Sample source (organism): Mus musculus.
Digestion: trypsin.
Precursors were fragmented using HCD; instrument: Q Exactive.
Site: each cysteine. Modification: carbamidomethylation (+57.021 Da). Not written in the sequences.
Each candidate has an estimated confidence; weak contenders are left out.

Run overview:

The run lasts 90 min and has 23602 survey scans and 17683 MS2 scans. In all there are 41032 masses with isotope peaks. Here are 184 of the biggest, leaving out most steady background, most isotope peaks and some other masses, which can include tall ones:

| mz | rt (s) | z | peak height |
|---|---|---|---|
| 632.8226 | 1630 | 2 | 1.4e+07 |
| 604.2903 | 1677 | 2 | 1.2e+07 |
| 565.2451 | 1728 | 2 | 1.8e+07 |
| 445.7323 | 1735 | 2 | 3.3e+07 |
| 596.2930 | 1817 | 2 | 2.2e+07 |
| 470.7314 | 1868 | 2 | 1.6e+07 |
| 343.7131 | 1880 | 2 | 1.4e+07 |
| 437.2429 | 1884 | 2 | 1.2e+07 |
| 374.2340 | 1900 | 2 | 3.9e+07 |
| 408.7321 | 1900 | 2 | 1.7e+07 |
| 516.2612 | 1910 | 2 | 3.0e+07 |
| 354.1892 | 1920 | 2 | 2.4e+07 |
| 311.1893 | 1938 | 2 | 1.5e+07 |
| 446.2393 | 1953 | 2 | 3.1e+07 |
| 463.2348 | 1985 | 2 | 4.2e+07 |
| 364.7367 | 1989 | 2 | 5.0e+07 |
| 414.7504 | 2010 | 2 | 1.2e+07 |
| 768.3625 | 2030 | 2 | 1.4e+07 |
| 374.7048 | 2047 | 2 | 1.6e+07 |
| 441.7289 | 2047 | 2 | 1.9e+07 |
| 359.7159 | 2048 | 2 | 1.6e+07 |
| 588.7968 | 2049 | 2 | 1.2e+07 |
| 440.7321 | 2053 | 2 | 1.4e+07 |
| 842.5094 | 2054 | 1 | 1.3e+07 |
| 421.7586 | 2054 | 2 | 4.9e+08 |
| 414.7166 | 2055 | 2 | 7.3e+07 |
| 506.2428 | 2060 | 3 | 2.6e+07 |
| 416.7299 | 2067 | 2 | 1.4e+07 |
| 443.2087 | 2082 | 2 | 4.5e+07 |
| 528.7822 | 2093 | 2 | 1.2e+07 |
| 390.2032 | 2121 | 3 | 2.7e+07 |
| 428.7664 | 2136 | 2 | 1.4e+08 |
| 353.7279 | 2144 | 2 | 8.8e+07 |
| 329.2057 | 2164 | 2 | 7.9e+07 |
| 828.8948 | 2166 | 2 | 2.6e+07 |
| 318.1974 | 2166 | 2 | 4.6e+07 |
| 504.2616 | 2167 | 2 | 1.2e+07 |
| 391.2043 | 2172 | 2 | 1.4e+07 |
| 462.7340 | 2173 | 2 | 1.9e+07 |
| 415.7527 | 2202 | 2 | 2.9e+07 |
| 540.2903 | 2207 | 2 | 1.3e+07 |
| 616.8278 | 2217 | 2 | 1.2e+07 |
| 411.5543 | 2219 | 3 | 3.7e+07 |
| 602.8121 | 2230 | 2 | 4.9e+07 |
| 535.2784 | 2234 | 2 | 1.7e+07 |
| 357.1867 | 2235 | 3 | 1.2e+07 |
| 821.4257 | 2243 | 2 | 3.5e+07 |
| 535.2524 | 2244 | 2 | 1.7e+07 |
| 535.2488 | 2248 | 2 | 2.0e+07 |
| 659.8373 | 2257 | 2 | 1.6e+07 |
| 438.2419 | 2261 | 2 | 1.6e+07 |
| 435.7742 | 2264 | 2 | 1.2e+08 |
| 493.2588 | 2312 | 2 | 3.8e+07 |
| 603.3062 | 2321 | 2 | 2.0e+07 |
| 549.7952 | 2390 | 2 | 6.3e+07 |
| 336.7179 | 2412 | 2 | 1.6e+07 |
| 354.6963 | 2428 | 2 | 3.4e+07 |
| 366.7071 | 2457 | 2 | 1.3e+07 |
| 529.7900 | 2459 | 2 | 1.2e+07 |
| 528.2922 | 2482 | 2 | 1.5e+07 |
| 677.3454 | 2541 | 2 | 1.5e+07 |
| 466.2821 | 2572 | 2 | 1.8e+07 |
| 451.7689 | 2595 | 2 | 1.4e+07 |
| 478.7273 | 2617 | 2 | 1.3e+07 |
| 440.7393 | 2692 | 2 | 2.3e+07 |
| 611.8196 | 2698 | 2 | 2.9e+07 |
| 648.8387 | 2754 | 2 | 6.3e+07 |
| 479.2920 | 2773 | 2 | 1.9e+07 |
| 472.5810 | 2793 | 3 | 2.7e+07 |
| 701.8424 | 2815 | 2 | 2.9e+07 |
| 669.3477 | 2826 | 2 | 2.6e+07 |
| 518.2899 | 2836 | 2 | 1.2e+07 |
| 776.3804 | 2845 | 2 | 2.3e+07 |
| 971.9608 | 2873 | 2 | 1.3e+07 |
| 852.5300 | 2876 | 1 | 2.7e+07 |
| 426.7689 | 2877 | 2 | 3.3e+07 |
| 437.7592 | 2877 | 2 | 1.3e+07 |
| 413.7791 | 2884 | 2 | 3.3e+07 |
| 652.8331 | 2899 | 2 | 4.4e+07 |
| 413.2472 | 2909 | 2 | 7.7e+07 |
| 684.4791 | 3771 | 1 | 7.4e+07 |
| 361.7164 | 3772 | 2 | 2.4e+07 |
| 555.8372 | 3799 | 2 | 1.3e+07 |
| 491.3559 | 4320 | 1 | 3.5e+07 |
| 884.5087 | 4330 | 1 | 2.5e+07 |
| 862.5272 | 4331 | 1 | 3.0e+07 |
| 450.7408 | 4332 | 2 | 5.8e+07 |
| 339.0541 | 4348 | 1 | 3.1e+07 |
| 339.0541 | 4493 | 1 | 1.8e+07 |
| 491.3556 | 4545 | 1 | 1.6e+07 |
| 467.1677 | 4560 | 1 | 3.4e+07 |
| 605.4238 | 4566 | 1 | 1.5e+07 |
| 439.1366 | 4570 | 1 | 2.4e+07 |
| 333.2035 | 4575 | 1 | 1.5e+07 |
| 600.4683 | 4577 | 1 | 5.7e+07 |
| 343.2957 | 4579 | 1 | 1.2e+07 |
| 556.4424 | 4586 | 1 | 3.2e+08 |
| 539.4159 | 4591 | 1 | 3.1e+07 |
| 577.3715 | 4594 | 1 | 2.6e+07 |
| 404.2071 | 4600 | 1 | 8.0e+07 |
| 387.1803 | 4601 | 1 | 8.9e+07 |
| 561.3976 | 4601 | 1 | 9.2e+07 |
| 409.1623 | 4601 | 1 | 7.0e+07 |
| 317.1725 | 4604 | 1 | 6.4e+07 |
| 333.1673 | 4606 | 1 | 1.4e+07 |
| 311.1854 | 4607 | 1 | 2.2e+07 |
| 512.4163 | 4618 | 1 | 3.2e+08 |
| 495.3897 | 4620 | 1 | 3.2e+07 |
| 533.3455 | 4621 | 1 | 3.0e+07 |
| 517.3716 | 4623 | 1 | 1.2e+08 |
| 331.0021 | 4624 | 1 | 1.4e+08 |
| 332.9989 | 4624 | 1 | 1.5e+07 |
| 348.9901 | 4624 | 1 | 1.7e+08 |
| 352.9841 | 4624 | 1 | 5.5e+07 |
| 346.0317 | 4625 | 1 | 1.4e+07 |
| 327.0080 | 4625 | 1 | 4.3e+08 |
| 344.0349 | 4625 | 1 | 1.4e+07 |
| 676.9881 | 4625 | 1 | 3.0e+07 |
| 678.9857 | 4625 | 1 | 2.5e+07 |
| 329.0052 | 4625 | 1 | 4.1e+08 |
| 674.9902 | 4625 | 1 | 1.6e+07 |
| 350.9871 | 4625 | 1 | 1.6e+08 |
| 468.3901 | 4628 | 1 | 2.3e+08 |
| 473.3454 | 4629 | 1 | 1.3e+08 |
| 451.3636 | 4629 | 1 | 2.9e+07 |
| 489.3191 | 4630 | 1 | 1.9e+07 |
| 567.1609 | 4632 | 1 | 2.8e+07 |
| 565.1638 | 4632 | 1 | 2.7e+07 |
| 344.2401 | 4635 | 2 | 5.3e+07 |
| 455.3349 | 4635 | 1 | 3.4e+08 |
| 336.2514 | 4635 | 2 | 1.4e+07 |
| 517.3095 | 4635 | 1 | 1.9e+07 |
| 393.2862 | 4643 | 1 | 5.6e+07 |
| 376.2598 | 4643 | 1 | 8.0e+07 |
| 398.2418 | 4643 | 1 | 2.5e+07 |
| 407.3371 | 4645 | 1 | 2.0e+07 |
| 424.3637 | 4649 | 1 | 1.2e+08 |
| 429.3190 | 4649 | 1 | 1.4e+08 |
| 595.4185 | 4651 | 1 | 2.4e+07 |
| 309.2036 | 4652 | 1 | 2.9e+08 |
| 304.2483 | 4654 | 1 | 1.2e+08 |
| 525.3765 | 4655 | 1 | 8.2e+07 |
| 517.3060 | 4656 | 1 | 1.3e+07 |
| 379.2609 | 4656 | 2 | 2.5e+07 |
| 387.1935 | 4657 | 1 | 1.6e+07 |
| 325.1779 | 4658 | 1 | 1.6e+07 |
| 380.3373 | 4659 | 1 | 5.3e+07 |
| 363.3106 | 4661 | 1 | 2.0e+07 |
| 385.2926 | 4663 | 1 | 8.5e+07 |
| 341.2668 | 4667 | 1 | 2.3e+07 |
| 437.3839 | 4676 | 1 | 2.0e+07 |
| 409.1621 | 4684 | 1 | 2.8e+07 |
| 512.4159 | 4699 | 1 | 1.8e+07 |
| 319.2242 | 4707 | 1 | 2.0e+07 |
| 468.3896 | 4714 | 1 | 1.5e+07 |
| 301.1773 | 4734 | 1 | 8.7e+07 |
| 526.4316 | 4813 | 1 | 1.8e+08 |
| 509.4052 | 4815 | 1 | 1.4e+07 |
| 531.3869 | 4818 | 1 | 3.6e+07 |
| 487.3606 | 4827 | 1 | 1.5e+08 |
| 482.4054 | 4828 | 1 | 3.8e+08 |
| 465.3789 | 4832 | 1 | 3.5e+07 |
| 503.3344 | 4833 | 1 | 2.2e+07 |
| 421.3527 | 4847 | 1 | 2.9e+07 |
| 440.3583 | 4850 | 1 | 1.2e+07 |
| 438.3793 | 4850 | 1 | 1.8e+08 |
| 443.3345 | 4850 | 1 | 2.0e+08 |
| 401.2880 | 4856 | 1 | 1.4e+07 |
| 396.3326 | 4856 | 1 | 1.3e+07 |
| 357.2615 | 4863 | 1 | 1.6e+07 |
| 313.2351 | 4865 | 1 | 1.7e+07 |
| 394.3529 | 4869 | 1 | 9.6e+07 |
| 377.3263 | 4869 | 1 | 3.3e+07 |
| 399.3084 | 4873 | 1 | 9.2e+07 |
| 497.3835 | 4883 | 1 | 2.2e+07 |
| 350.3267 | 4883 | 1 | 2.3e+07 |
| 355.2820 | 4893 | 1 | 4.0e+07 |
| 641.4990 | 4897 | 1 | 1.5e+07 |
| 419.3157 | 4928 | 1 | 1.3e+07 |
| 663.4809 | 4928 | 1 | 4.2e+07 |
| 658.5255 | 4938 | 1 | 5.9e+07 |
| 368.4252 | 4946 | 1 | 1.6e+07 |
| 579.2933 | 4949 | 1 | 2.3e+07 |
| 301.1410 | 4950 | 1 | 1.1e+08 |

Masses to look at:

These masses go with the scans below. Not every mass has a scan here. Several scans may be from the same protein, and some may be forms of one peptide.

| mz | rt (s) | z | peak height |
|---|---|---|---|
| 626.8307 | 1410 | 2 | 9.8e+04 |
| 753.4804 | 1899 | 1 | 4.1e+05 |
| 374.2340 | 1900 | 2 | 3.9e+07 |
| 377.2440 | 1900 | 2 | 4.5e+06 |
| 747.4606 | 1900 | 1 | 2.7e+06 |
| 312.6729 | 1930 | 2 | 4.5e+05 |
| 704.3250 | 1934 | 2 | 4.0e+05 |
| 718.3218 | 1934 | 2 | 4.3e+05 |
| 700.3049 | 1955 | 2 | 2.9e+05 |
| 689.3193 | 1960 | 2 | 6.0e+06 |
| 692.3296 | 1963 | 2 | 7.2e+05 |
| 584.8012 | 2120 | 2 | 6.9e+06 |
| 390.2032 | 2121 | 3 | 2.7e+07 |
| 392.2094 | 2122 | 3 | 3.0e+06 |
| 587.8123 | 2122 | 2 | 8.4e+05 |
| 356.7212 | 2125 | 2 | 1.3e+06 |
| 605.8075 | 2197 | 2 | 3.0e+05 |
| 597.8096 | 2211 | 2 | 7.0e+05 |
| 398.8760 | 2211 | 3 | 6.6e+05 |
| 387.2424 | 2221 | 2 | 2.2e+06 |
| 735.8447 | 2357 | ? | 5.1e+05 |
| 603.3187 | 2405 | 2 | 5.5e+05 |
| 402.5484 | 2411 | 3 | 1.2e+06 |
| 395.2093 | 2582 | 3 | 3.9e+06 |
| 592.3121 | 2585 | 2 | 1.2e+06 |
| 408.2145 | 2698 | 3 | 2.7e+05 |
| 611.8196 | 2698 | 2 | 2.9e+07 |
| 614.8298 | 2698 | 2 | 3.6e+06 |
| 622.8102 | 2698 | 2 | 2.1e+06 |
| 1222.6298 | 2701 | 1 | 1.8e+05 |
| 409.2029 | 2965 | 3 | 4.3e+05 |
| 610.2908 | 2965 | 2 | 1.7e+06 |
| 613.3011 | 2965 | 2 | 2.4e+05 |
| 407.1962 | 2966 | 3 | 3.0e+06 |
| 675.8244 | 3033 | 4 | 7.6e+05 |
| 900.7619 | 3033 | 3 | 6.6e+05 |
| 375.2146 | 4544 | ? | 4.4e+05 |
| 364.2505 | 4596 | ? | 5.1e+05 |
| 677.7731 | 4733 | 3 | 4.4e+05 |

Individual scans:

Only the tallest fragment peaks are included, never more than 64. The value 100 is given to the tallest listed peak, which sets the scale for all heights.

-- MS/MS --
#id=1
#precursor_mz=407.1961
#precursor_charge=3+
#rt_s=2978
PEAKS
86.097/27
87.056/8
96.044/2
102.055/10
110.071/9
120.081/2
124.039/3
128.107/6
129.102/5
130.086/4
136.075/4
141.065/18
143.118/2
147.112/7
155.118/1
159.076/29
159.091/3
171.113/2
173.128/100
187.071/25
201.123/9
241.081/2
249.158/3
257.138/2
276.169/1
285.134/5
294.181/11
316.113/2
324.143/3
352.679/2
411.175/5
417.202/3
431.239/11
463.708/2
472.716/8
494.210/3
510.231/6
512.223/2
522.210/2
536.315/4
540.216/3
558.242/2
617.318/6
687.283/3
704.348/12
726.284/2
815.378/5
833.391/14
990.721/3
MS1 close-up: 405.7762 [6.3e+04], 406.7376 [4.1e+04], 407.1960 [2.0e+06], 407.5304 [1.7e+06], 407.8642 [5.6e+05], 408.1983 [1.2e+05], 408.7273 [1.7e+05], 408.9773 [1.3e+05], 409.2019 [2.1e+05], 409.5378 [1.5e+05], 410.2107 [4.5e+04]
Fragment matches: y1 147.112 | y2 294.181 | y3 431.239 | y4 617.318 | y5 704.348 | y5^2 352.679 | y6 833.391 | y6^2 417.202 | y8^2 510.231 | b2 201.123 | y1-H2O 129.102 | y1-NH3 130.086 | y2-H2O 276.169 | y6-H2O 815.378 | y7-H2O^2 472.716 | a2 173.128 | internal LG-CO 143.118 | internal GE-CO 159.076 | internal LG 171.113 | internal GE 187.071 | internal HF-CO 257.138 | internal HF 285.134 | internal GEE 316.113 | internal WH 324.143 | internal SWH 411.175 | internal ESWH 540.216 | internal SWHF 558.242 | Imm-L/I 86.097 | Imm-E 102.055 | Imm-H 110.071 | Imm-F 120.081 | Imm-W 159.091
Leading candidate: SLGEESWHFK - very high, 99%

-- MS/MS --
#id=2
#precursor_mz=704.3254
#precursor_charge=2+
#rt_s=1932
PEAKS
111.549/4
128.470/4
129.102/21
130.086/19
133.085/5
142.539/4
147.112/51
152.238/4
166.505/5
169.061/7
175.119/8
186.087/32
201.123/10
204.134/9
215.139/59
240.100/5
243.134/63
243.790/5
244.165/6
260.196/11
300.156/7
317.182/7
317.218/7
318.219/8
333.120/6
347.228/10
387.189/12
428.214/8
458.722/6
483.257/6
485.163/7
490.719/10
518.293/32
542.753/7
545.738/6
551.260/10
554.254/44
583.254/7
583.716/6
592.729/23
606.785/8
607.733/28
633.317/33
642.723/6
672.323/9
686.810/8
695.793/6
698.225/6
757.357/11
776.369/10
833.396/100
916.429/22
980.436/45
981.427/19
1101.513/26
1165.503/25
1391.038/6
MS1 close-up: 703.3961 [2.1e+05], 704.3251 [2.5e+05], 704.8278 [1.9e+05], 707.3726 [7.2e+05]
Fragment matches: y1 147.112 | y2 260.196 | y3 347.228 | y5 518.293 | y6 633.317 | y7 776.369 | y8 833.396 | y9 980.436 | y9^2 490.719 | y11 1165.503 | y11^2 583.254 | b2 243.134 | b3 300.156 | b4 428.214 | y1-H2O 129.102 | y1-NH3 130.086 | y9-CH4SO 916.429 | y9-CH4SO^2 458.722 | y10-H2O^2 545.738 | y11-CH4SO 1101.513 | y11-CH4SO^2 551.260 | a2 215.139 | p-CH4SO^2 672.323 | internal GQ 186.087 | internal SI 201.123 | internal GQM[Oxidation] 333.120
Leading candidate: LEGQM[Oxidation]GE[Methyl]DGNSIK - high, 90%

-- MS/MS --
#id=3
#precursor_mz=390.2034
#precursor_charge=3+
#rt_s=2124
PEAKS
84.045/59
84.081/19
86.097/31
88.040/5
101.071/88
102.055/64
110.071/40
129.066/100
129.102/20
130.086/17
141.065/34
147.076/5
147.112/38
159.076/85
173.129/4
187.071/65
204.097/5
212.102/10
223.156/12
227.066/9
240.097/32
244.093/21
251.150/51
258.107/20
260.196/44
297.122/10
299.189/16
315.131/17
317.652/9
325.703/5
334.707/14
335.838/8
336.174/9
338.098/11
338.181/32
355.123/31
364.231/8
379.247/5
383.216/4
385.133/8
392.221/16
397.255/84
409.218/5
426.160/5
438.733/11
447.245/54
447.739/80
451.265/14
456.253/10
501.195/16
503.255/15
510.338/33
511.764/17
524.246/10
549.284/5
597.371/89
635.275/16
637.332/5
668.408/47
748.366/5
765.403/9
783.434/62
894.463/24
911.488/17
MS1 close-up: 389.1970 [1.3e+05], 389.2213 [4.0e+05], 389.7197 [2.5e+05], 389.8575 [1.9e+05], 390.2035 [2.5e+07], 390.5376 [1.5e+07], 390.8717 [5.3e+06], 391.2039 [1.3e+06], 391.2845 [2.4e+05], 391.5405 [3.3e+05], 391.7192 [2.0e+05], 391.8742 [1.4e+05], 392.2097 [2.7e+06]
Fragment matches: y1 147.112 | y2 260.196 | y3 397.255 | y4 510.338 | y5 597.371 | y5^2 299.189 | y6 668.408 | y6^2 334.707 | y7 783.434 | y7^2 392.221 | y8 911.488 | y8^2 456.253 | y10^2 549.284 | b2 129.066 | b3 258.107 | b5 501.195 | y1-H2O 129.102 | y1-NH3 130.086 | y3-H2O 379.247 | y6-H2O^2 325.703 | y7-H2O^2 383.216 | y8-NH3 894.463 | y8-H2O^2 447.245 | y8-NH3^2 447.739 | y9-H2O^2 511.764 | b3-H2O 240.097 | a2 101.071 | internal AS-H2O 141.065 | internal AS 159.076 | internal GE 187.071 | internal IH-CO 223.156 | internal QD 244.093 | internal IH 251.150 | internal GEQ 315.131 | internal SIH 338.181 | internal IHL 364.231 | internal ASIH 409.218 | internal SIHL 451.265 | Imm-E-H2O 84.045 | Imm-K-NH3 84.081 | Imm-L/I 86.097 | Imm-D 88.040 | Imm-E 102.055 | Imm-H 110.071
Leading candidate: AGEQDASIHLK - very high, 99%

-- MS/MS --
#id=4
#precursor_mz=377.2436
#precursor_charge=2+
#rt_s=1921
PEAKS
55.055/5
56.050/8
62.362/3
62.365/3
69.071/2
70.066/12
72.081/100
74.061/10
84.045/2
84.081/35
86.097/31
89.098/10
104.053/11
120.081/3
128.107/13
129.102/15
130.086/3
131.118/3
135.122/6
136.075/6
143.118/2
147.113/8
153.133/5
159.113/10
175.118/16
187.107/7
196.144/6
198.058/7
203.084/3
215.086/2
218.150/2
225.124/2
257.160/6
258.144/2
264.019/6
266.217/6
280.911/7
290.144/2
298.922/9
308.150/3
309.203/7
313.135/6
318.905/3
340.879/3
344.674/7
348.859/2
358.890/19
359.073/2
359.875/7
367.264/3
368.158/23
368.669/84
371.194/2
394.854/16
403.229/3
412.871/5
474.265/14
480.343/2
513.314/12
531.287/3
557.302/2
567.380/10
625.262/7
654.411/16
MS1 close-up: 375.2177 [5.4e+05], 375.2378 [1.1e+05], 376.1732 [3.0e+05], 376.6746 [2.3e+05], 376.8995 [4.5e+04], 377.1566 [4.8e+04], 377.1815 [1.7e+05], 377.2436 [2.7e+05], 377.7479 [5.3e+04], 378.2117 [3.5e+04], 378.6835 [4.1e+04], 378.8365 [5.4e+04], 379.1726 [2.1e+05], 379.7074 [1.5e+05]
Fragment matches: y1 153.133 | y2 266.217 | y3 367.264 | y4 480.343 | y5 567.380 | y6 654.411 | b2 187.107 | y1-H2O 135.122 | a2 159.113 | Imm-V 72.081 | Imm-T 74.061 | Imm-L/I 86.097
Leading candidate: VSSLTLK[Label:13C(6)] - high, 90%

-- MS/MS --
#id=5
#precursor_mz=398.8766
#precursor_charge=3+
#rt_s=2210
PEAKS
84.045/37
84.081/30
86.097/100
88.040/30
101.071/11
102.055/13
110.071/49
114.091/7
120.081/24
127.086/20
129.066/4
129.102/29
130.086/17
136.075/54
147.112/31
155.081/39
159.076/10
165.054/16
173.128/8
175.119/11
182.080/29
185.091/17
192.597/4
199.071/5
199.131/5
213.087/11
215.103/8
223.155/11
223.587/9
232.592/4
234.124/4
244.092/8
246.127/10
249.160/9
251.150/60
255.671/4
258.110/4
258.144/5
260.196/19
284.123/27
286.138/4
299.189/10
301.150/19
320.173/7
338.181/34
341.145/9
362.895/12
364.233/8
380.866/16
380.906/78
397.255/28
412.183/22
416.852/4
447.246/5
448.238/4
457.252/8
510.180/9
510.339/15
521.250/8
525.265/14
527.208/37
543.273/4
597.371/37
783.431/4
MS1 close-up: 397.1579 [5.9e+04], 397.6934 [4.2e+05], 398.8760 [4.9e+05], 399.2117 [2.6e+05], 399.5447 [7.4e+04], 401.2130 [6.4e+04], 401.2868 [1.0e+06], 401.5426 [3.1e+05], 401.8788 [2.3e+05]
Against scan 3, the neutral mass is about 26.02 Da heavier. Shared peaks include that scan's y1, y2, y3, y4, y5, y5^2 and y7. Shifted by that mass: that scan's b2 to 155.081, b3 to 284.123, b5 to 527.208.
Fragment matches: y1 147.112 | y2 260.196 | y3 397.255 | y3^2 199.131 | y4 510.339 | y4^2 255.671 | y5 597.371 | y5^2 299.189 | y7 783.431 | b2 155.081 | b3 284.123 | b4 412.183 | b5 527.208 | y1-H2O 129.102 | y1-NH3 130.086 | y8-H2O^2 447.246 | b5-NH3 510.180 | a2 127.086 | internal AS 159.076 | internal IH-CO 223.155 | internal QD 244.092 | internal IH 251.150 | internal EQ 258.110 | internal SIH-H2O 320.173 | internal SIH 338.181 | internal IHL 364.233 | Imm-E-H2O 84.045 | Imm-K-NH3 84.081 | Imm-L/I 86.097 | Imm-D 88.040 | Imm-Q 101.071 | Imm-E 102.055 | Imm-H 110.071
Leading candidate: [Delta:H(2)C(2)]-AGEQDASIHLK - high, 85%

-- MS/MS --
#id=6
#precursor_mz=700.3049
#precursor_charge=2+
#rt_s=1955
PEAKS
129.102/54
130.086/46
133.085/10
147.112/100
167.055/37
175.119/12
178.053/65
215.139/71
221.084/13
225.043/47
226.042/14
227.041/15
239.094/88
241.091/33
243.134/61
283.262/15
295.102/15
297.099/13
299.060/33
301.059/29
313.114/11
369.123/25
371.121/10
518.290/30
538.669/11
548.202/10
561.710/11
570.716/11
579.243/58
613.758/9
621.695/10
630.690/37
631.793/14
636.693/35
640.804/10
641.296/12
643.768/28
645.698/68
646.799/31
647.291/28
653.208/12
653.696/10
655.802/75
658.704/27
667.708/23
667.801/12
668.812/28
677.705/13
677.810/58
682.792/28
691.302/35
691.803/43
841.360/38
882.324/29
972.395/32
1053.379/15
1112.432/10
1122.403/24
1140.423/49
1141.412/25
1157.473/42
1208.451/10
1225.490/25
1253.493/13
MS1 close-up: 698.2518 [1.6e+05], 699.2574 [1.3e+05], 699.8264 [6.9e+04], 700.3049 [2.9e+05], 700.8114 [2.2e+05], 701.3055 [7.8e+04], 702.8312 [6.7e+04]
Relative to scan 2, the neutral mass is about 8.04 Da lighter. Recurring here: scan 2's b2, y1 and y5. Moved by the same mass, divided by the ion's charge: scan 2's y9 to 972.395, y11 to 1157.473, y11^2 to 579.243.
Fragment matches: y1 147.112 | y5 518.290 | y8 841.360 | y9 972.395 | y11 1157.473 | y11^2 579.243 | y12^2 643.768 | b2 243.134 | b8 882.324 | b10 1053.379 | b11 1140.423 | b12 1253.493 | y1-H2O 129.102 | y1-NH3 130.086 | b11-H2O 1122.403 | a2 215.139 | p-H2O^2 691.302 | p-NH3^2 691.803
Leading candidate: LEGQMGEDGNSIK and a sodium ion in place of a proton (+21.982 Da), position not fixed by the fragments - high, 90%

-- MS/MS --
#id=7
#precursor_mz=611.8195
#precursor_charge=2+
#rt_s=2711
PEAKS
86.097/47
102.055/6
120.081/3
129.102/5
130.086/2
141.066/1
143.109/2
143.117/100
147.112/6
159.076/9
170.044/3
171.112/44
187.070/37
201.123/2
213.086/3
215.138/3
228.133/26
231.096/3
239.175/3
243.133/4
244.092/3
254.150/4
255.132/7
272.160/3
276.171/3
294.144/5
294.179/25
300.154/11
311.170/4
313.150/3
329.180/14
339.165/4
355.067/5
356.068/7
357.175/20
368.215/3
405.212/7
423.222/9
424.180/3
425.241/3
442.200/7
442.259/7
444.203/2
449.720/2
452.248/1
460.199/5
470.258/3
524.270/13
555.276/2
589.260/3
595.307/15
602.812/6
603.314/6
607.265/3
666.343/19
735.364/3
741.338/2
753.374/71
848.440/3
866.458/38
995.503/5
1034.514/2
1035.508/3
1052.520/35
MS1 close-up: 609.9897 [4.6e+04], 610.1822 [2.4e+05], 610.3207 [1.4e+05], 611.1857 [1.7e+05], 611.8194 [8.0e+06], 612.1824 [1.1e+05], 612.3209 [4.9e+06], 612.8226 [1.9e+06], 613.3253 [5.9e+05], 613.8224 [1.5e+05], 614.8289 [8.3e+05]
Fragment matches: y1 147.112 | y2 294.179 | y3 423.222 | y4 524.270 | y5 595.307 | y6 666.343 | y7 753.374 | y8 866.458 | y9 995.503 | y10 1052.520 | b2 171.112 | b3 228.133 | b4 357.175 | b5 470.258 | y1-H2O 129.102 | y1-NH3 130.086 | y2-H2O 276.171 | y3-H2O 405.212 | y7-H2O 735.364 | y8-H2O 848.440 | y10-H2O 1034.514 | b4-H2O 339.165 | b5-H2O 452.248 | a2 143.117 | a4 329.180 | p-H2O^2 602.812 | internal SA-H2O 141.066 | internal SA 159.076 | internal GE 187.070 | internal IS 201.123 | internal TE-H2O 213.086 | internal EI-CO 215.138 | internal TE 231.096 | internal EI 243.133 | internal ISA-H2O 254.150 | internal ISA 272.160 | internal LGE 300.154 | Imm-L/I 86.097 | Imm-E 102.055 | Imm-F 120.081 | p-H2O^2 iso1 603.314
Leading candidate: GLGEISAATEFK - very high, 99%

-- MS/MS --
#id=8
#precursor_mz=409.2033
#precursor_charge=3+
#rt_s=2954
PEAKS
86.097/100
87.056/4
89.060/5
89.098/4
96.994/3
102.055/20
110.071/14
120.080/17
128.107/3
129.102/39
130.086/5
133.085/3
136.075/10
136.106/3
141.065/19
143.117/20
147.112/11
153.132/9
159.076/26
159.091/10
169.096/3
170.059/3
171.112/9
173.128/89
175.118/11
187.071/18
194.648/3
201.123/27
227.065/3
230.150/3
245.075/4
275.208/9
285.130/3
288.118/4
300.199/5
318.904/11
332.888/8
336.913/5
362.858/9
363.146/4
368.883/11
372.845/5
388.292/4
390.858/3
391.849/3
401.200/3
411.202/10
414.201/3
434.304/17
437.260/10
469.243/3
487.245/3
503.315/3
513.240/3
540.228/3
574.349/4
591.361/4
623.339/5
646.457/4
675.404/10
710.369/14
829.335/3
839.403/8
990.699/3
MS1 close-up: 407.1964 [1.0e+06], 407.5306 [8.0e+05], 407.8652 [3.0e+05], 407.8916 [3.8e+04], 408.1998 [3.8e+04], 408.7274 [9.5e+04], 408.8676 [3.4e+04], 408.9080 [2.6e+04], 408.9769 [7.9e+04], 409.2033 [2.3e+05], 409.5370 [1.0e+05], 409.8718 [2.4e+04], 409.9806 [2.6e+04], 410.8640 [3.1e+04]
Against scan 1, this peptide measures about 6.02 Da heavier. The peaks in common include scan 1's b2. Shifted by that mass: that scan's y1 to 153.132, y2 to 300.199, y3 to 437.260, y4 to 623.339, y5 to 710.369.
Fragment matches: y1 153.132 | y2 300.199 | y3 437.260 | y4 623.339 | y5 710.369 | y6 839.403 | y8^2 513.240 | b2 201.123 | y1-NH3 136.106 | y6-H2O^2 411.202 | a2 173.128 | a3 230.150 | internal LG-CO 143.117 | internal GE-CO 159.076 | internal LG 171.112 | internal GE 187.071 | Imm-L/I 86.097 | Imm-E 102.055 | Imm-H 110.071 | Imm-F 120.080 | Imm-W 159.091
Leading candidate: SLGEESWHFK[Label:13C(6)] - very high, 99%

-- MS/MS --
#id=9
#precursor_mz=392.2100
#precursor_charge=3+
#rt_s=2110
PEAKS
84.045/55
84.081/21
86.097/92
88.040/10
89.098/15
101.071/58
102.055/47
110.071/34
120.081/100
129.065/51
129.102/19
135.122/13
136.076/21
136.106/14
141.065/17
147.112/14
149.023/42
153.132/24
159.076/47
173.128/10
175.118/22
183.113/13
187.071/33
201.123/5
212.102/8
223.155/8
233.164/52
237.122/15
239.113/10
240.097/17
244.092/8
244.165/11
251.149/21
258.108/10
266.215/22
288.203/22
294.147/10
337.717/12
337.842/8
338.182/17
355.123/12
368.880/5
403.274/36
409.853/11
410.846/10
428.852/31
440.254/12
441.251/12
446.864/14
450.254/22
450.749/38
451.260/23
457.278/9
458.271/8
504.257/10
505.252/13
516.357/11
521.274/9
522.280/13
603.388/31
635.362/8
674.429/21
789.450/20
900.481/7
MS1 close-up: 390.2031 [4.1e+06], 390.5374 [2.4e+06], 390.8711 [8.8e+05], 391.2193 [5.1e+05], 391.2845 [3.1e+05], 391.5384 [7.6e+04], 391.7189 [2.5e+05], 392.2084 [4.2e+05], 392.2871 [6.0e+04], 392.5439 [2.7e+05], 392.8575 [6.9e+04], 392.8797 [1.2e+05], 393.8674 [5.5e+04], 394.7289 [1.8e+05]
Against scan 3, the neutral mass is about 6.02 Da heavier. The peaks in common include scan 3's b2 and b3. Shifted by that mass: that scan's y1 to 153.132, y2 to 266.215, y3 to 403.274, y4 to 516.357, y5 to 603.388.
Fragment matches: y1 153.132 | y2 266.215 | y3 403.274 | y4 516.357 | y5 603.388 | y6 674.429 | y6^2 337.717 | y7 789.450 | b2 129.065 | b3 258.108 | y1-H2O 135.122 | y1-NH3 136.106 | y8-NH3 900.481 | y8-H2O^2 450.254 | y8-NH3^2 450.749 | b3-H2O 240.097 | a2 101.071 | internal SIH 338.182 | Imm-E-H2O 84.045 | Imm-L/I 86.097 | Imm-D 88.040 | Imm-E 102.055 | Imm-H 110.071
Leading candidate: AGEQDASIHLK[Label:13C(6)] - very high, 99%

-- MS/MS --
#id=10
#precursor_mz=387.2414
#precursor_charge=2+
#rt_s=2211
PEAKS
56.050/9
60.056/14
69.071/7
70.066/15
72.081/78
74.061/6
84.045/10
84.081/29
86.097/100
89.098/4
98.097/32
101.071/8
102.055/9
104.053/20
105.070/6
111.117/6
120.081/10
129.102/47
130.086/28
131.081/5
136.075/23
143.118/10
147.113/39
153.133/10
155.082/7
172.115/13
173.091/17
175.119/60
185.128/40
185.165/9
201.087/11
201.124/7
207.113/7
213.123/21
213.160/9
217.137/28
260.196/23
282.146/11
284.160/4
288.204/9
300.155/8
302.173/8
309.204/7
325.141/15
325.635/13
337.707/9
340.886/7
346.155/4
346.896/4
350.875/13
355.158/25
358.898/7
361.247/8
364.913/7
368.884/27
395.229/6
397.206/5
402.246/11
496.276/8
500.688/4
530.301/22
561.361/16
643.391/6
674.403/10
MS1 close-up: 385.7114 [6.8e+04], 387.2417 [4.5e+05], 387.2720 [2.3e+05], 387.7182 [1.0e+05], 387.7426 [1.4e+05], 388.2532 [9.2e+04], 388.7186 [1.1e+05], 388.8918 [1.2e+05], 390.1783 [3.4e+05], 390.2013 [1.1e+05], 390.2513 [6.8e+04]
Fragment matches: no ion series assigned
Leading candidate: no peptide assigned

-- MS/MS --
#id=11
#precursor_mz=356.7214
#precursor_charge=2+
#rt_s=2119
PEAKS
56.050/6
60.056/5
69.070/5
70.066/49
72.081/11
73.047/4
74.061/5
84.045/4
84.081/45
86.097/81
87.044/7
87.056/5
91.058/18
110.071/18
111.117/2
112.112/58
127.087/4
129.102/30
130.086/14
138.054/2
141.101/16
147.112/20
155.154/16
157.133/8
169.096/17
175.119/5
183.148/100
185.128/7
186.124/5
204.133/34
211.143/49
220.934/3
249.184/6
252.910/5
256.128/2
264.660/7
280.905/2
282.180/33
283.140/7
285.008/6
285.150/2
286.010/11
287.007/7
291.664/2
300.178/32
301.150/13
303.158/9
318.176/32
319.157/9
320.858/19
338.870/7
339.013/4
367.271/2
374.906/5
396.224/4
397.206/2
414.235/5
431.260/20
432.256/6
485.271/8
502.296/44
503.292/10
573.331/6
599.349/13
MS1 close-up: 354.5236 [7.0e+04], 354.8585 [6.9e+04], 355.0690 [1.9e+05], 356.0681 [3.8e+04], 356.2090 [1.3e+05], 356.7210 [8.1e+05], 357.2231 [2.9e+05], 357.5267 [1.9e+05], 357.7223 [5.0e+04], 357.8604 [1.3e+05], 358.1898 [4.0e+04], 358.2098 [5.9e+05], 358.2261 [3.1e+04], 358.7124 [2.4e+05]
Fragment matches: y1 147.112 | y2 204.133 | y3 318.176 | y4 431.260 | y5 502.296 | y6 573.331 | b2 211.143 | b3 282.180 | y1-H2O 129.102 | y1-NH3 130.086 | y2-H2O 186.124 | y3-NH3 301.150 | y4-NH3 414.235 | y5-NH3 485.271 | a1 112.112 | a2 183.148 | internal AL-CO 157.133 | internal AL 185.128 | Imm-K-NH3 84.081 | Imm-L/I 86.097 | Imm-N 87.056
Leading candidate: [Delta:H(2)C(2)]-LAALNGK - moderate, 80%

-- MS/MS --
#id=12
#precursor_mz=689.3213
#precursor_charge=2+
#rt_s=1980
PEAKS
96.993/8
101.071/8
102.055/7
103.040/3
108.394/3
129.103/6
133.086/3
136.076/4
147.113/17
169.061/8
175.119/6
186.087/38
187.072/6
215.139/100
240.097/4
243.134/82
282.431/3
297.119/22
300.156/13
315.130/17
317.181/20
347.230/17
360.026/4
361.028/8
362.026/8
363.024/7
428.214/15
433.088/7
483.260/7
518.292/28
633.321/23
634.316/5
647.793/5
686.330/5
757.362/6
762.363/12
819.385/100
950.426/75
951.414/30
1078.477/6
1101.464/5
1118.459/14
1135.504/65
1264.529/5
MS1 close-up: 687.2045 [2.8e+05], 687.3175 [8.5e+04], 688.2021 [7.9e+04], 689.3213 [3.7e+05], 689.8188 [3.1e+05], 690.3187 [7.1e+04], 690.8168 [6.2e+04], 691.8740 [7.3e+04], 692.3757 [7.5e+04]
Compared with scan 6, this peptide measures about 21.97 Da lighter. Recurring here: scan 6's b2, y1 and y5. Shifted by that mass: scan 6's y8 to 819.385, y9 to 950.426, y11 to 1135.504.
Fragment matches: y1 147.113 | y3 347.230 | y5 518.292 | y6 633.321 | y7 762.363 | y8 819.385 | y9 950.426 | y10 1078.477 | y11 1135.504 | b2 243.134 | b3 300.156 | b4 428.214 | y1-H2O 129.103 | a2 215.139 | internal EG-H2O 169.061 | internal GQ 186.087 | internal EG 187.072 | internal EGQ-H2O 297.119 | internal EGQ 315.130 | Imm-Q 101.071 | Imm-E 102.055
Leading candidate: LEGQMGEDGNSIK - very high, 99%

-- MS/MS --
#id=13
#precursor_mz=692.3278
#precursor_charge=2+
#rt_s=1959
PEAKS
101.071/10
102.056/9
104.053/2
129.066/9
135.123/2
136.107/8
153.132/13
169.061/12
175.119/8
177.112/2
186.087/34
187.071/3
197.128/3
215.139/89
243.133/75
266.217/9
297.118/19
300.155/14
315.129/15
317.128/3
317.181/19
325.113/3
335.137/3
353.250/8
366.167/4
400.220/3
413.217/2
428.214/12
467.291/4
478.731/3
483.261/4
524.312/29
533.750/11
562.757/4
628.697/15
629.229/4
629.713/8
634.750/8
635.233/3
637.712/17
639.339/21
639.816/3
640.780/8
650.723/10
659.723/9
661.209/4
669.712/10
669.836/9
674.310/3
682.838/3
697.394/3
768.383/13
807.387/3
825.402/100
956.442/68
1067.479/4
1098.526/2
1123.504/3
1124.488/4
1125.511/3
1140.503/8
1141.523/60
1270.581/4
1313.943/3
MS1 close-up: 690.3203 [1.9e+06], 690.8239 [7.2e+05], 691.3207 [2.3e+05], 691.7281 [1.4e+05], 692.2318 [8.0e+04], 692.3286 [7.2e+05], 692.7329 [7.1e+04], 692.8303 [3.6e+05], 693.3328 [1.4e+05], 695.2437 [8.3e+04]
Against scan 12, this peptide measures about 6.01 Da heavier. The peaks in common include scan 12's b2, b3 and b4. Shifted by that mass: that scan's y1 to 153.132, y3 to 353.250, y5 to 524.312, y6 to 639.339, y7 to 768.383.
Fragment matches: y1 153.132 | y2 266.217 | y3 353.250 | y4 467.291 | y5 524.312 | y6 639.339 | y7 768.383 | y8 825.402 | y9 956.442 | y9^2 478.731 | y11 1141.523 | b2 243.133 | b3 300.155 | b4 428.214 | y1-H2O 135.123 | y1-NH3 136.107 | y8-H2O 807.387 | y10-NH3 1067.479 | y10-H2O^2 533.750 | y11-H2O 1123.504 | y11-NH3 1124.488 | y11-NH3^2 562.757 | a2 215.139 | a4 400.220 | internal EG-H2O 169.061 | internal GQ 186.087 | internal EG 187.071 | internal EGQ-H2O 297.118 | internal EGQ 315.129 | internal GQM 317.128 | Imm-Q 101.071 | Imm-E 102.056 | Imm-M 104.053
Leading candidate: LEGQMGEDGNSIK[Label:13C(6)] - very high, 99%

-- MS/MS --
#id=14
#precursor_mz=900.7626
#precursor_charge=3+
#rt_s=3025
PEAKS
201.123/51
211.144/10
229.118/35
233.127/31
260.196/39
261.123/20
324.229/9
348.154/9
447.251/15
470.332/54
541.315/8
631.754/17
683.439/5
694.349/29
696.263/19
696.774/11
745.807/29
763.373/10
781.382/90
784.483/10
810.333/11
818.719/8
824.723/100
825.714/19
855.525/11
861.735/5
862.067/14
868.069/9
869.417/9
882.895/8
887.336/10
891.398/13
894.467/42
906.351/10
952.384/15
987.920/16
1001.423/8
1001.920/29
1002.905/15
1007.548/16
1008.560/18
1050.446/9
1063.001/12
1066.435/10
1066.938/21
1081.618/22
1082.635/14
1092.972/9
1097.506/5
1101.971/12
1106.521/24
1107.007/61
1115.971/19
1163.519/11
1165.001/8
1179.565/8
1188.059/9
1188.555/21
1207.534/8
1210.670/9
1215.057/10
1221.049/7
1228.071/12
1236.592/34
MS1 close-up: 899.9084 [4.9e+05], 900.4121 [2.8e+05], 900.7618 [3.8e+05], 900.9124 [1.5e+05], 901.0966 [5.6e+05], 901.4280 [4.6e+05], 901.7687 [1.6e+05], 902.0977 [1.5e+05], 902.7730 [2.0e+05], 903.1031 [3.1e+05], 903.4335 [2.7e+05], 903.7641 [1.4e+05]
Fragment matches: y2 260.196 | y4 470.332 | y7 683.439 | y8 784.483 | y9 855.525 | y11 1081.618 | y11^2 541.315 | y12 1210.670 | y16^2 869.417 | y20^2 1063.001 | y21^2 1106.521 | y22^2 1188.059 | y23^2 1236.592 | y23^3 824.723 | b2 229.118 | y21-H2O^2 1097.506 | y23-NH3^2 1228.071 | a2 201.123 | internal PIL 324.229 | internal PYS 348.154 | y22^2 iso1 1188.555
Leading candidate: VEPYSSTAQVQFDEPEATGGVPILK with a calcium ion in place of two protons (+37.947 Da); the site is not settled - high, 90%

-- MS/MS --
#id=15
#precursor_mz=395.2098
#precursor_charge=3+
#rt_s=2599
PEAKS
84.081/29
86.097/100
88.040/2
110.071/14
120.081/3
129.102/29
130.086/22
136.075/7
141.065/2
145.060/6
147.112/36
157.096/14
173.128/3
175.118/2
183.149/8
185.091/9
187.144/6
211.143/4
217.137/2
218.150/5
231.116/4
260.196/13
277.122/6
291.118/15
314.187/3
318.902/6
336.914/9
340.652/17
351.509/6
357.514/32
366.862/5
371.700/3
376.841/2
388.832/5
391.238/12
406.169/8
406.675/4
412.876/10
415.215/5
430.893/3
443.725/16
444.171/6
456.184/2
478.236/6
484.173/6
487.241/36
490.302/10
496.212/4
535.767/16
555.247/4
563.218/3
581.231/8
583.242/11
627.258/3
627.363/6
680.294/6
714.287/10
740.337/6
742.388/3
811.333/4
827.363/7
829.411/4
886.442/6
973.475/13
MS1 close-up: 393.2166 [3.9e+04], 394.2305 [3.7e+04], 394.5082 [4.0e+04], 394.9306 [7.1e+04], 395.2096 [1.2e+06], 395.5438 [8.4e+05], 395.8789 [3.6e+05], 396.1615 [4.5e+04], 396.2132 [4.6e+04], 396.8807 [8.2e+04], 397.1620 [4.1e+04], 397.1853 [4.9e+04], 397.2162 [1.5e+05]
Fragment matches: y1 147.112 | y2 260.196 | y3 391.238 | y4 490.302 | y5 627.363 | y5^2 314.187 | y6 742.388 | y6^2 371.700 | y7^2 415.215 | y8 886.442 | y8^2 443.725 | y9 973.475 | y9^2 487.241 | y10^2 535.767 | y10^3 357.514 | b2 211.143 | y1-H2O 129.102 | y1-NH3 130.086 | y9-H2O^2 478.236 | a2 183.149 | internal SG 145.060 | internal PS-CO 157.096 | internal PS 185.091 | internal VM 231.116 | internal PSGSD 444.171 | internal PSGSDH 581.231 | Imm-K-NH3 84.081 | Imm-L/I 86.097 | Imm-D 88.040 | Imm-H 110.071
Leading candidate: LPSGSDHVMLK - very high, 99%

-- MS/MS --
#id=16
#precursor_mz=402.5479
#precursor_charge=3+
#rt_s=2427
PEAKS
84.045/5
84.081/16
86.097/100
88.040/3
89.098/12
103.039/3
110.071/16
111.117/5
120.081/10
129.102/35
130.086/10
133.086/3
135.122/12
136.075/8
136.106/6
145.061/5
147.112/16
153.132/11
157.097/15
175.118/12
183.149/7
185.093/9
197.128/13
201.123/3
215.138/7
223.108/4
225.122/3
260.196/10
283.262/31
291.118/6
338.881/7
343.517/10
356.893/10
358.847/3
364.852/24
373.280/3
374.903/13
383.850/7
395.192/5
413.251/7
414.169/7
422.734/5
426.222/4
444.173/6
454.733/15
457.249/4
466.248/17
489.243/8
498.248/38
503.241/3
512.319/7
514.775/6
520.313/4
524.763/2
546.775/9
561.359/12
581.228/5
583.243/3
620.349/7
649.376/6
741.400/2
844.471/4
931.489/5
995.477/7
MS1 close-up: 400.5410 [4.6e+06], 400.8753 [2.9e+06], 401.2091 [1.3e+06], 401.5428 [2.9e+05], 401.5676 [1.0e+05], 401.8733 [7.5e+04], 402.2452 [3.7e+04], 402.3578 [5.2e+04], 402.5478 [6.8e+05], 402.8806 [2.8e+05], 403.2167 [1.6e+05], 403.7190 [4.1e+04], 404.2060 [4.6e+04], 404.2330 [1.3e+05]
Against scan 15, this peptide measures about 22.01 Da heavier. Shifted by that mass, divided by the ion's charge: that scan's y3 to 413.251, y4 to 512.319, y5 to 649.376, y7^2 to 426.222, y8^2 to 454.733.
Fragment matches: y1 153.132 | y3 413.251 | y4 512.319 | y5 649.376 | y7^2 426.222 | y8^2 454.733 | y9^2 498.248 | y10^2 546.775 | y10^3 364.852 | y1-H2O 135.122 | y1-NH3 136.106 | y8-CH4SO^2 422.734 | y9-CH4SO 931.489 | y9-CH4SO^2 466.248 | y9-H2O^2 489.243 | y10-CH4SO^2 514.775 | a2 183.149 | internal PSGSD 444.173 | internal PSGSDH 581.228 | Imm-L/I 86.097 | Imm-D 88.040 | Imm-H 110.071
Leading candidate: LPSGSDHVM[Oxidation]LK[Label:13C(6)] - very high, 99%

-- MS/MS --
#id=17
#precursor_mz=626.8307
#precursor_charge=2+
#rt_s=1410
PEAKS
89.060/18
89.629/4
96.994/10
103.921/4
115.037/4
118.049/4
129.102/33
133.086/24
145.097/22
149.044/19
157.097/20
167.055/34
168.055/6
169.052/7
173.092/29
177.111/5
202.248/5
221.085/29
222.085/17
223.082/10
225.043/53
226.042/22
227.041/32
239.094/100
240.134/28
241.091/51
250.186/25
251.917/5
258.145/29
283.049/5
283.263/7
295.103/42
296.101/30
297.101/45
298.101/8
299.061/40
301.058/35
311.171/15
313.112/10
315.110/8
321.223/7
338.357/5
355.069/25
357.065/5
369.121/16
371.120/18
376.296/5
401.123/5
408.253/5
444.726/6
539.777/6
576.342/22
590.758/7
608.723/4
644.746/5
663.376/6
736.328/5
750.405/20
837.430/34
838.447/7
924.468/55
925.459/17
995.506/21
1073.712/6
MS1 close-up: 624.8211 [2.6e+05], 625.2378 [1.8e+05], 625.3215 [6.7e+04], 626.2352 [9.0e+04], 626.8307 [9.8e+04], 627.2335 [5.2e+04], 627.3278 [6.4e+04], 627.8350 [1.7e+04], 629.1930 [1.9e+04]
Fragment matches: y2 250.186 | y3 321.223 | y4 408.253 | y6 576.342 | y7 663.376 | y8 750.405 | y9 837.430 | y10 924.468 | y11 995.506 | b2 157.097 | b3 258.145 | y12-H2O^2 539.777 | b3-H2O 240.134 | b4-H2O 311.171 | a2 129.102
Leading candidate: GVTASSSSPASAPK[Label:13C(6)] - very high, 99%

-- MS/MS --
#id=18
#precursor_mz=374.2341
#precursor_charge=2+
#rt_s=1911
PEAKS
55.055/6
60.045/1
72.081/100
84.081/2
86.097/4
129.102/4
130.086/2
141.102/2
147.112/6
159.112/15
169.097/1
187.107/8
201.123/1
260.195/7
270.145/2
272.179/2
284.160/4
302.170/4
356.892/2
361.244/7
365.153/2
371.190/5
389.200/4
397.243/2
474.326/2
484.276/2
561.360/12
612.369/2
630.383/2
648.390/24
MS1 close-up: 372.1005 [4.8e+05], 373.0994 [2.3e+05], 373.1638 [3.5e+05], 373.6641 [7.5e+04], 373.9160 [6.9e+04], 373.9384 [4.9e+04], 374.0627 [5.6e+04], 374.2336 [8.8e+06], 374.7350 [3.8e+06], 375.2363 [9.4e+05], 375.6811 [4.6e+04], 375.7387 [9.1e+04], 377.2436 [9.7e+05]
Relative to scan 4, the neutral mass is about 6.02 Da lighter. The peaks in common include scan 4's b2. Moved by the same mass: that scan's y1 to 147.112, y2 to 260.195, y3 to 361.244, y4 to 474.326, y5 to 561.360.
Fragment matches: y1 147.112 | y2 260.195 | y3 361.244 | y4 474.326 | y5 561.360 | y6 648.390 | b2 187.107 | y1-H2O 129.102 | y1-NH3 130.086 | y5-H2O^2 272.179 | y6-H2O 630.383 | b2-H2O 169.097 | a2 159.112 | internal SL 201.123 | internal SLT-H2O 284.160 | internal SLT 302.170 | internal SSLT 389.200 | Imm-S 60.045 | Imm-V 72.081 | Imm-K-NH3 84.081 | Imm-L/I 86.097
Leading candidate: VSSLTLK - very high, 99%

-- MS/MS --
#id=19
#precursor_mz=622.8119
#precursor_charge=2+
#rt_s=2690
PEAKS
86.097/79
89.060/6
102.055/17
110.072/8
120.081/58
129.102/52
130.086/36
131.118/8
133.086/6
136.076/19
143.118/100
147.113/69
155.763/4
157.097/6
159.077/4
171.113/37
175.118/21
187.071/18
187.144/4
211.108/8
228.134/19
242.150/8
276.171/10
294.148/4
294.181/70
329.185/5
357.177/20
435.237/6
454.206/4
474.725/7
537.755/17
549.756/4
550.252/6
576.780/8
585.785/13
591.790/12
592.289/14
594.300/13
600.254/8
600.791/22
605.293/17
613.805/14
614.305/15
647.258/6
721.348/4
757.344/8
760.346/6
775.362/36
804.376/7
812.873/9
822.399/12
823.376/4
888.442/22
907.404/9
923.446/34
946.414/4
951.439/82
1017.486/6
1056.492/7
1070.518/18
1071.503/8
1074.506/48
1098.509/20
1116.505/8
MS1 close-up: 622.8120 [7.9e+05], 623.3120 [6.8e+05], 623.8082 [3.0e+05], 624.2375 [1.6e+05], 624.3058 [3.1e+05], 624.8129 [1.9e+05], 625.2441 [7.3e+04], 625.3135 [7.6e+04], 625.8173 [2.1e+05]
Fragment matches: no ion series assigned
Leading candidate: no reliable match

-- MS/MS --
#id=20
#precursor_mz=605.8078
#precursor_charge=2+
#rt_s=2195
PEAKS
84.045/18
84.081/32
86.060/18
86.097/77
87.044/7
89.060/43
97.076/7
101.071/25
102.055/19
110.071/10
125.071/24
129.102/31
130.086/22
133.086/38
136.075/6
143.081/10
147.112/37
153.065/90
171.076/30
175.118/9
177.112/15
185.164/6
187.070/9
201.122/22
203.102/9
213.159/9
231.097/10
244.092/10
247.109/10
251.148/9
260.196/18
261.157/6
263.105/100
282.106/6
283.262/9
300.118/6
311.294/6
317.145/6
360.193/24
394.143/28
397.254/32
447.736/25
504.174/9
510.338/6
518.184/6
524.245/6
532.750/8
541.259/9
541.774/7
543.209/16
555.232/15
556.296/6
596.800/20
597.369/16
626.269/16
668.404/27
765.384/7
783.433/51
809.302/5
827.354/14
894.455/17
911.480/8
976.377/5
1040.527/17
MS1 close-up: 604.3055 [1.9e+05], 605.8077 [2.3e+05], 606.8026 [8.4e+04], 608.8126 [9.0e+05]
Compared with scan 3, this peptide measures about 42.01 Da heavier. Shared peaks include that scan's y1, y2, y3, y4, y5, y6 and y7. Shifted by that mass: scan 3's b2 to 171.076, b3 to 300.118.
Fragment matches: y1 147.112 | y2 260.196 | y3 397.254 | y4 510.338 | y5 597.369 | y6 668.404 | y7 783.433 | y9 1040.527 | b2 171.076 | b3 300.118 | b10^2 532.750 | y1-H2O 129.102 | y1-NH3 130.086 | y8-NH3^2 447.736 | b2-H2O 153.065 | b3-H2O 282.106 | a1 86.060 | a2 143.081 | p-H2O^2 596.800 | internal GE 187.070 | internal SI 201.122 | internal QD 244.092 | internal IH 251.148 | Imm-E-H2O 84.045 | Imm-K-NH3 84.081 | Imm-L/I 86.097 | Imm-Q 101.071 | Imm-E 102.055 | Imm-H 110.071
Leading candidate: [Acetyl]-AGEQDASIHLK - moderate, 80%

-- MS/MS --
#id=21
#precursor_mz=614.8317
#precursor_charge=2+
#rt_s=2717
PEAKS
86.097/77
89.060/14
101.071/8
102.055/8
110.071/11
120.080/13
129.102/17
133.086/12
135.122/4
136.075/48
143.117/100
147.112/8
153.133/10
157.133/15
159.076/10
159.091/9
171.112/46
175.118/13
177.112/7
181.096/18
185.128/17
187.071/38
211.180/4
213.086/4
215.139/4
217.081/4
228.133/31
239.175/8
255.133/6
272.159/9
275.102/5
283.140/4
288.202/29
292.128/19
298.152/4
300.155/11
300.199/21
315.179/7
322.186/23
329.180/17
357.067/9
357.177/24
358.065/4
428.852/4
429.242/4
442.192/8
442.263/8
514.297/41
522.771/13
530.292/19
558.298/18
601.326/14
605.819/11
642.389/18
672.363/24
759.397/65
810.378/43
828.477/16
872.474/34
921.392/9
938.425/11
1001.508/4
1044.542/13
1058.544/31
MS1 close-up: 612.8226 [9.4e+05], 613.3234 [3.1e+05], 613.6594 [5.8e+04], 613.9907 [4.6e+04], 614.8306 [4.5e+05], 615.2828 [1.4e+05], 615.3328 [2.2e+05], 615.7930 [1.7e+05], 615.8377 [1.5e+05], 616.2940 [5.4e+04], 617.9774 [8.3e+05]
Relative to scan 7, this peptide measures about 6.02 Da heavier. The peaks in common include that scan's b2, b3 and b4. Moved by the same mass: scan 7's y1 to 153.133, y2 to 300.199, y3 to 429.242, y4 to 530.292, y5 to 601.326.
Fragment matches: y1 153.133 | y2 300.199 | y3 429.242 | y4 530.292 | y5 601.326 | y6 672.363 | y7 759.397 | y8 872.474 | y9 1001.508 | y10 1058.544 | b2 171.112 | b3 228.133 | b4 357.177 | y1-H2O 135.122 | a2 143.117 | a4 329.180 | p-H2O^2 605.819 | internal SA 159.076 | internal GE 187.071 | internal ISA 272.159 | internal LGE 300.155 | Imm-L/I 86.097 | Imm-E 102.055 | Imm-F 120.080
Leading candidate: GLGEISAATEFK[Label:13C(6)] - very high, 99%

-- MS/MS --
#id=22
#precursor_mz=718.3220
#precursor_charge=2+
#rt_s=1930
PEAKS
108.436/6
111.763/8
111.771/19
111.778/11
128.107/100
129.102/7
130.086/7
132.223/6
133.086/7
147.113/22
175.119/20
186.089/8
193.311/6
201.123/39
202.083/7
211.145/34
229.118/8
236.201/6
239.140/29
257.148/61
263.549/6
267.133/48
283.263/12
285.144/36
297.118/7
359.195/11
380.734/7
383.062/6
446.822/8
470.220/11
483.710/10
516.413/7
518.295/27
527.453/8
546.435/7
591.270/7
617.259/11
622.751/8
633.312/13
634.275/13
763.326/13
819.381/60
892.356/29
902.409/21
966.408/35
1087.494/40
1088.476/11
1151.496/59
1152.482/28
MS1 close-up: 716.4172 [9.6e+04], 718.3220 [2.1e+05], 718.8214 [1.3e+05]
Relative to scan 2, this peptide measures about 27.99 Da heavier. Recurring here: that scan's y1, y5 and y6.
Fragment matches: y1 147.113 | y5 518.295 | y6 633.312 | y8 819.381 | y9 966.408 | y9^2 483.710 | y11 1151.496 | b2 285.144 | b4 470.220 | b5 617.259 | y1-H2O 129.102 | y1-NH3 130.086 | y11-CH4SO 1087.494 | b2-H2O 267.133 | a1 128.107 | a2 257.148 | internal GQ 186.089 | internal SI 201.123 | internal NS 202.083
Leading candidate: [Acetyl]-LEGQM[Oxidation]GEDGNSIK - moderate, 65%

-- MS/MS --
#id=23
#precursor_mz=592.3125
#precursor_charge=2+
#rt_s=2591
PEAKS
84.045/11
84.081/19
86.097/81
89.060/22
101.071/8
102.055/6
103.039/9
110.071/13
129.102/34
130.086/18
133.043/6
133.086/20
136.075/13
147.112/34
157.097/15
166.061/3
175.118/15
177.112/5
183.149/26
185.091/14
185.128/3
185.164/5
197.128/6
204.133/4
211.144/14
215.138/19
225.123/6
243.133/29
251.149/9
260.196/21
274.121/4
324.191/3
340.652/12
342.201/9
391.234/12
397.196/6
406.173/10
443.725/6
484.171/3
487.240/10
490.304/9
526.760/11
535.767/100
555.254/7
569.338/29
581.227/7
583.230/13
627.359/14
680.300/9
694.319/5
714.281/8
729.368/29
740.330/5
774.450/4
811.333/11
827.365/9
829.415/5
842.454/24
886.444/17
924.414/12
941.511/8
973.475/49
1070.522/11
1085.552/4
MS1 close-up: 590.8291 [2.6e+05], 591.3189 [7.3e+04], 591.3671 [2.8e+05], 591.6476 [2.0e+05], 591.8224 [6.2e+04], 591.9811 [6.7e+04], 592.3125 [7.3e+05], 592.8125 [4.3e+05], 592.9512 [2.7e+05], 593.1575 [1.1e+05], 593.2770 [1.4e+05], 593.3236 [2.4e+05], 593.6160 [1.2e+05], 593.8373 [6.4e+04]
The same neutral mass as scan 15, in a different charge state and at about the same time. Recurring here: scan 15's y3, y4, y5, y8, y8^2, y9, y9^2 and y10^2.
Fragment matches: y1 147.112 | y2 260.196 | y3 391.234 | y4 490.304 | y5 627.359 | y7 829.415 | y8 886.444 | y8^2 443.725 | y9 973.475 | y9^2 487.240 | y10 1070.522 | y10^2 535.767 | b2 211.144 | b7 694.319 | b8^2 397.196 | b9 924.414 | y1-H2O 129.102 | y1-NH3 130.086 | y10-H2O^2 526.760 | a2 183.149 | internal PS-CO 157.097 | internal PS 185.091 | internal PSGSDH 581.227 | Imm-K-NH3 84.081 | Imm-L/I 86.097 | Imm-H 110.071
Leading candidate: LPSGSDHVMLK - very high, 99%

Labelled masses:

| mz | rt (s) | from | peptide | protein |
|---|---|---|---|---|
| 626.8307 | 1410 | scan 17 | GVTASSSSPASAPK[Label:13C(6)] | Ncam1 |
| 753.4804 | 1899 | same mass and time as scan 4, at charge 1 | VSSLTLK[Label:13C(6)] | Ncam1 |
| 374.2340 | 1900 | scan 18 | VSSLTLK | Ncam1 |
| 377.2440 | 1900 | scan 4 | VSSLTLK[Label:13C(6)] | Ncam1 |
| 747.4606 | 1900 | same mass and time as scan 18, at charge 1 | VSSLTLK | Ncam1 |
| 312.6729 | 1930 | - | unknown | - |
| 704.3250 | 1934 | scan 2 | LEGQM[Oxidation]GE[Methyl]DGNSIK | Ncam1 |
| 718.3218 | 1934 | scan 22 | [Acetyl]-LEGQM[Oxidation]GEDGNSIK (uncertain) | Ncam1, if the peptide is right |
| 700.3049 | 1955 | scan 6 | LEGQMGEDGNSIK + a sodium ion in place of a proton (+21.982 Da) (site open) | Ncam1 |
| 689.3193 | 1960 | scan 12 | LEGQMGEDGNSIK | Ncam1 |
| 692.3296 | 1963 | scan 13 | LEGQMGEDGNSIK[Label:13C(6)] | Ncam1 |
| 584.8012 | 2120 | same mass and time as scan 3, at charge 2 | AGEQDASIHLK | Ncam1 |
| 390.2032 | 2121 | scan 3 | AGEQDASIHLK | Ncam1 |
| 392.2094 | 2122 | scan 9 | AGEQDASIHLK[Label:13C(6)] | Ncam1 |
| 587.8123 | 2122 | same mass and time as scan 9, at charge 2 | AGEQDASIHLK[Label:13C(6)] | Ncam1 |
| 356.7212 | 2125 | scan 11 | [Delta:H(2)C(2)]-LAALNGK (uncertain) | Ncam1, if the peptide is right |
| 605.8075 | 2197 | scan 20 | [Acetyl]-AGEQDASIHLK (uncertain) | Ncam1, if the peptide is right |
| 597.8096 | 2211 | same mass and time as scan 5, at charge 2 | [Delta:H(2)C(2)]-AGEQDASIHLK | Ncam1 |
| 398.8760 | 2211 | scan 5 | [Delta:H(2)C(2)]-AGEQDASIHLK | Ncam1 |
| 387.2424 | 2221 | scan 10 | unknown | - |
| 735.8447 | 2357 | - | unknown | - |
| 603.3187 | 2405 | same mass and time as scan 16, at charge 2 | LPSGSDHVM[Oxidation]LK[Label:13C(6)] | Ncam1 |
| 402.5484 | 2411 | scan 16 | LPSGSDHVM[Oxidation]LK[Label:13C(6)] | Ncam1 |
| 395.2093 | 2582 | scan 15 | LPSGSDHVMLK | Ncam1 |
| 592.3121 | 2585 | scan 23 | LPSGSDHVMLK | Ncam1 |
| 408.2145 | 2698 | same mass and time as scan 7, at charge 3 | GLGEISAATEFK | Ncam1 |
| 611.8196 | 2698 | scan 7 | GLGEISAATEFK | Ncam1 |
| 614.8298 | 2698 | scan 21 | GLGEISAATEFK[Label:13C(6)] | Ncam1 |
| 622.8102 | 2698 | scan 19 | unknown | - |
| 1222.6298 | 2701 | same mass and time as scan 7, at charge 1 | GLGEISAATEFK | Ncam1 |
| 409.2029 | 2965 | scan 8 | SLGEESWHFK[Label:13C(6)] | Ncam1 |
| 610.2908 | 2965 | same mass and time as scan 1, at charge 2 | SLGEESWHFK | Ncam1 |
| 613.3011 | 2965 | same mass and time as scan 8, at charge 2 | SLGEESWHFK[Label:13C(6)] | Ncam1 |
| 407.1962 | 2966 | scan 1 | SLGEESWHFK | Ncam1 |
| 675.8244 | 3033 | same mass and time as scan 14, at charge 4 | VEPYSSTAQVQFDEPEATGGVPILK, carrying a calcium ion in place of two protons (+37.947 Da) at an undetermined site | Ncam1 |
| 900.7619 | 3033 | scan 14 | VEPYSSTAQVQFDEPEATGGVPILK with a calcium ion in place of two protons (+37.947 Da) (unlocalised) | Ncam1 |
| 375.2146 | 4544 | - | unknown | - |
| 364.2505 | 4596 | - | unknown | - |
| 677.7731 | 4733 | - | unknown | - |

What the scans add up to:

- Scans 1, 2, 3, 4, 5, 6, 7, 8, 9, 12, 13, 14, 15, 16, 17, 18, 21 and 23: 8 peptides of Neural cell adhesion molecule 1 (Ncam1, P13595). These scans cover residues 294-304, 368-374, 509-533, 540-549, 584-595, 607-619, 652-662 and 880-893 of its 1115 residues. Scans 11, 20 and 22 may belong here too.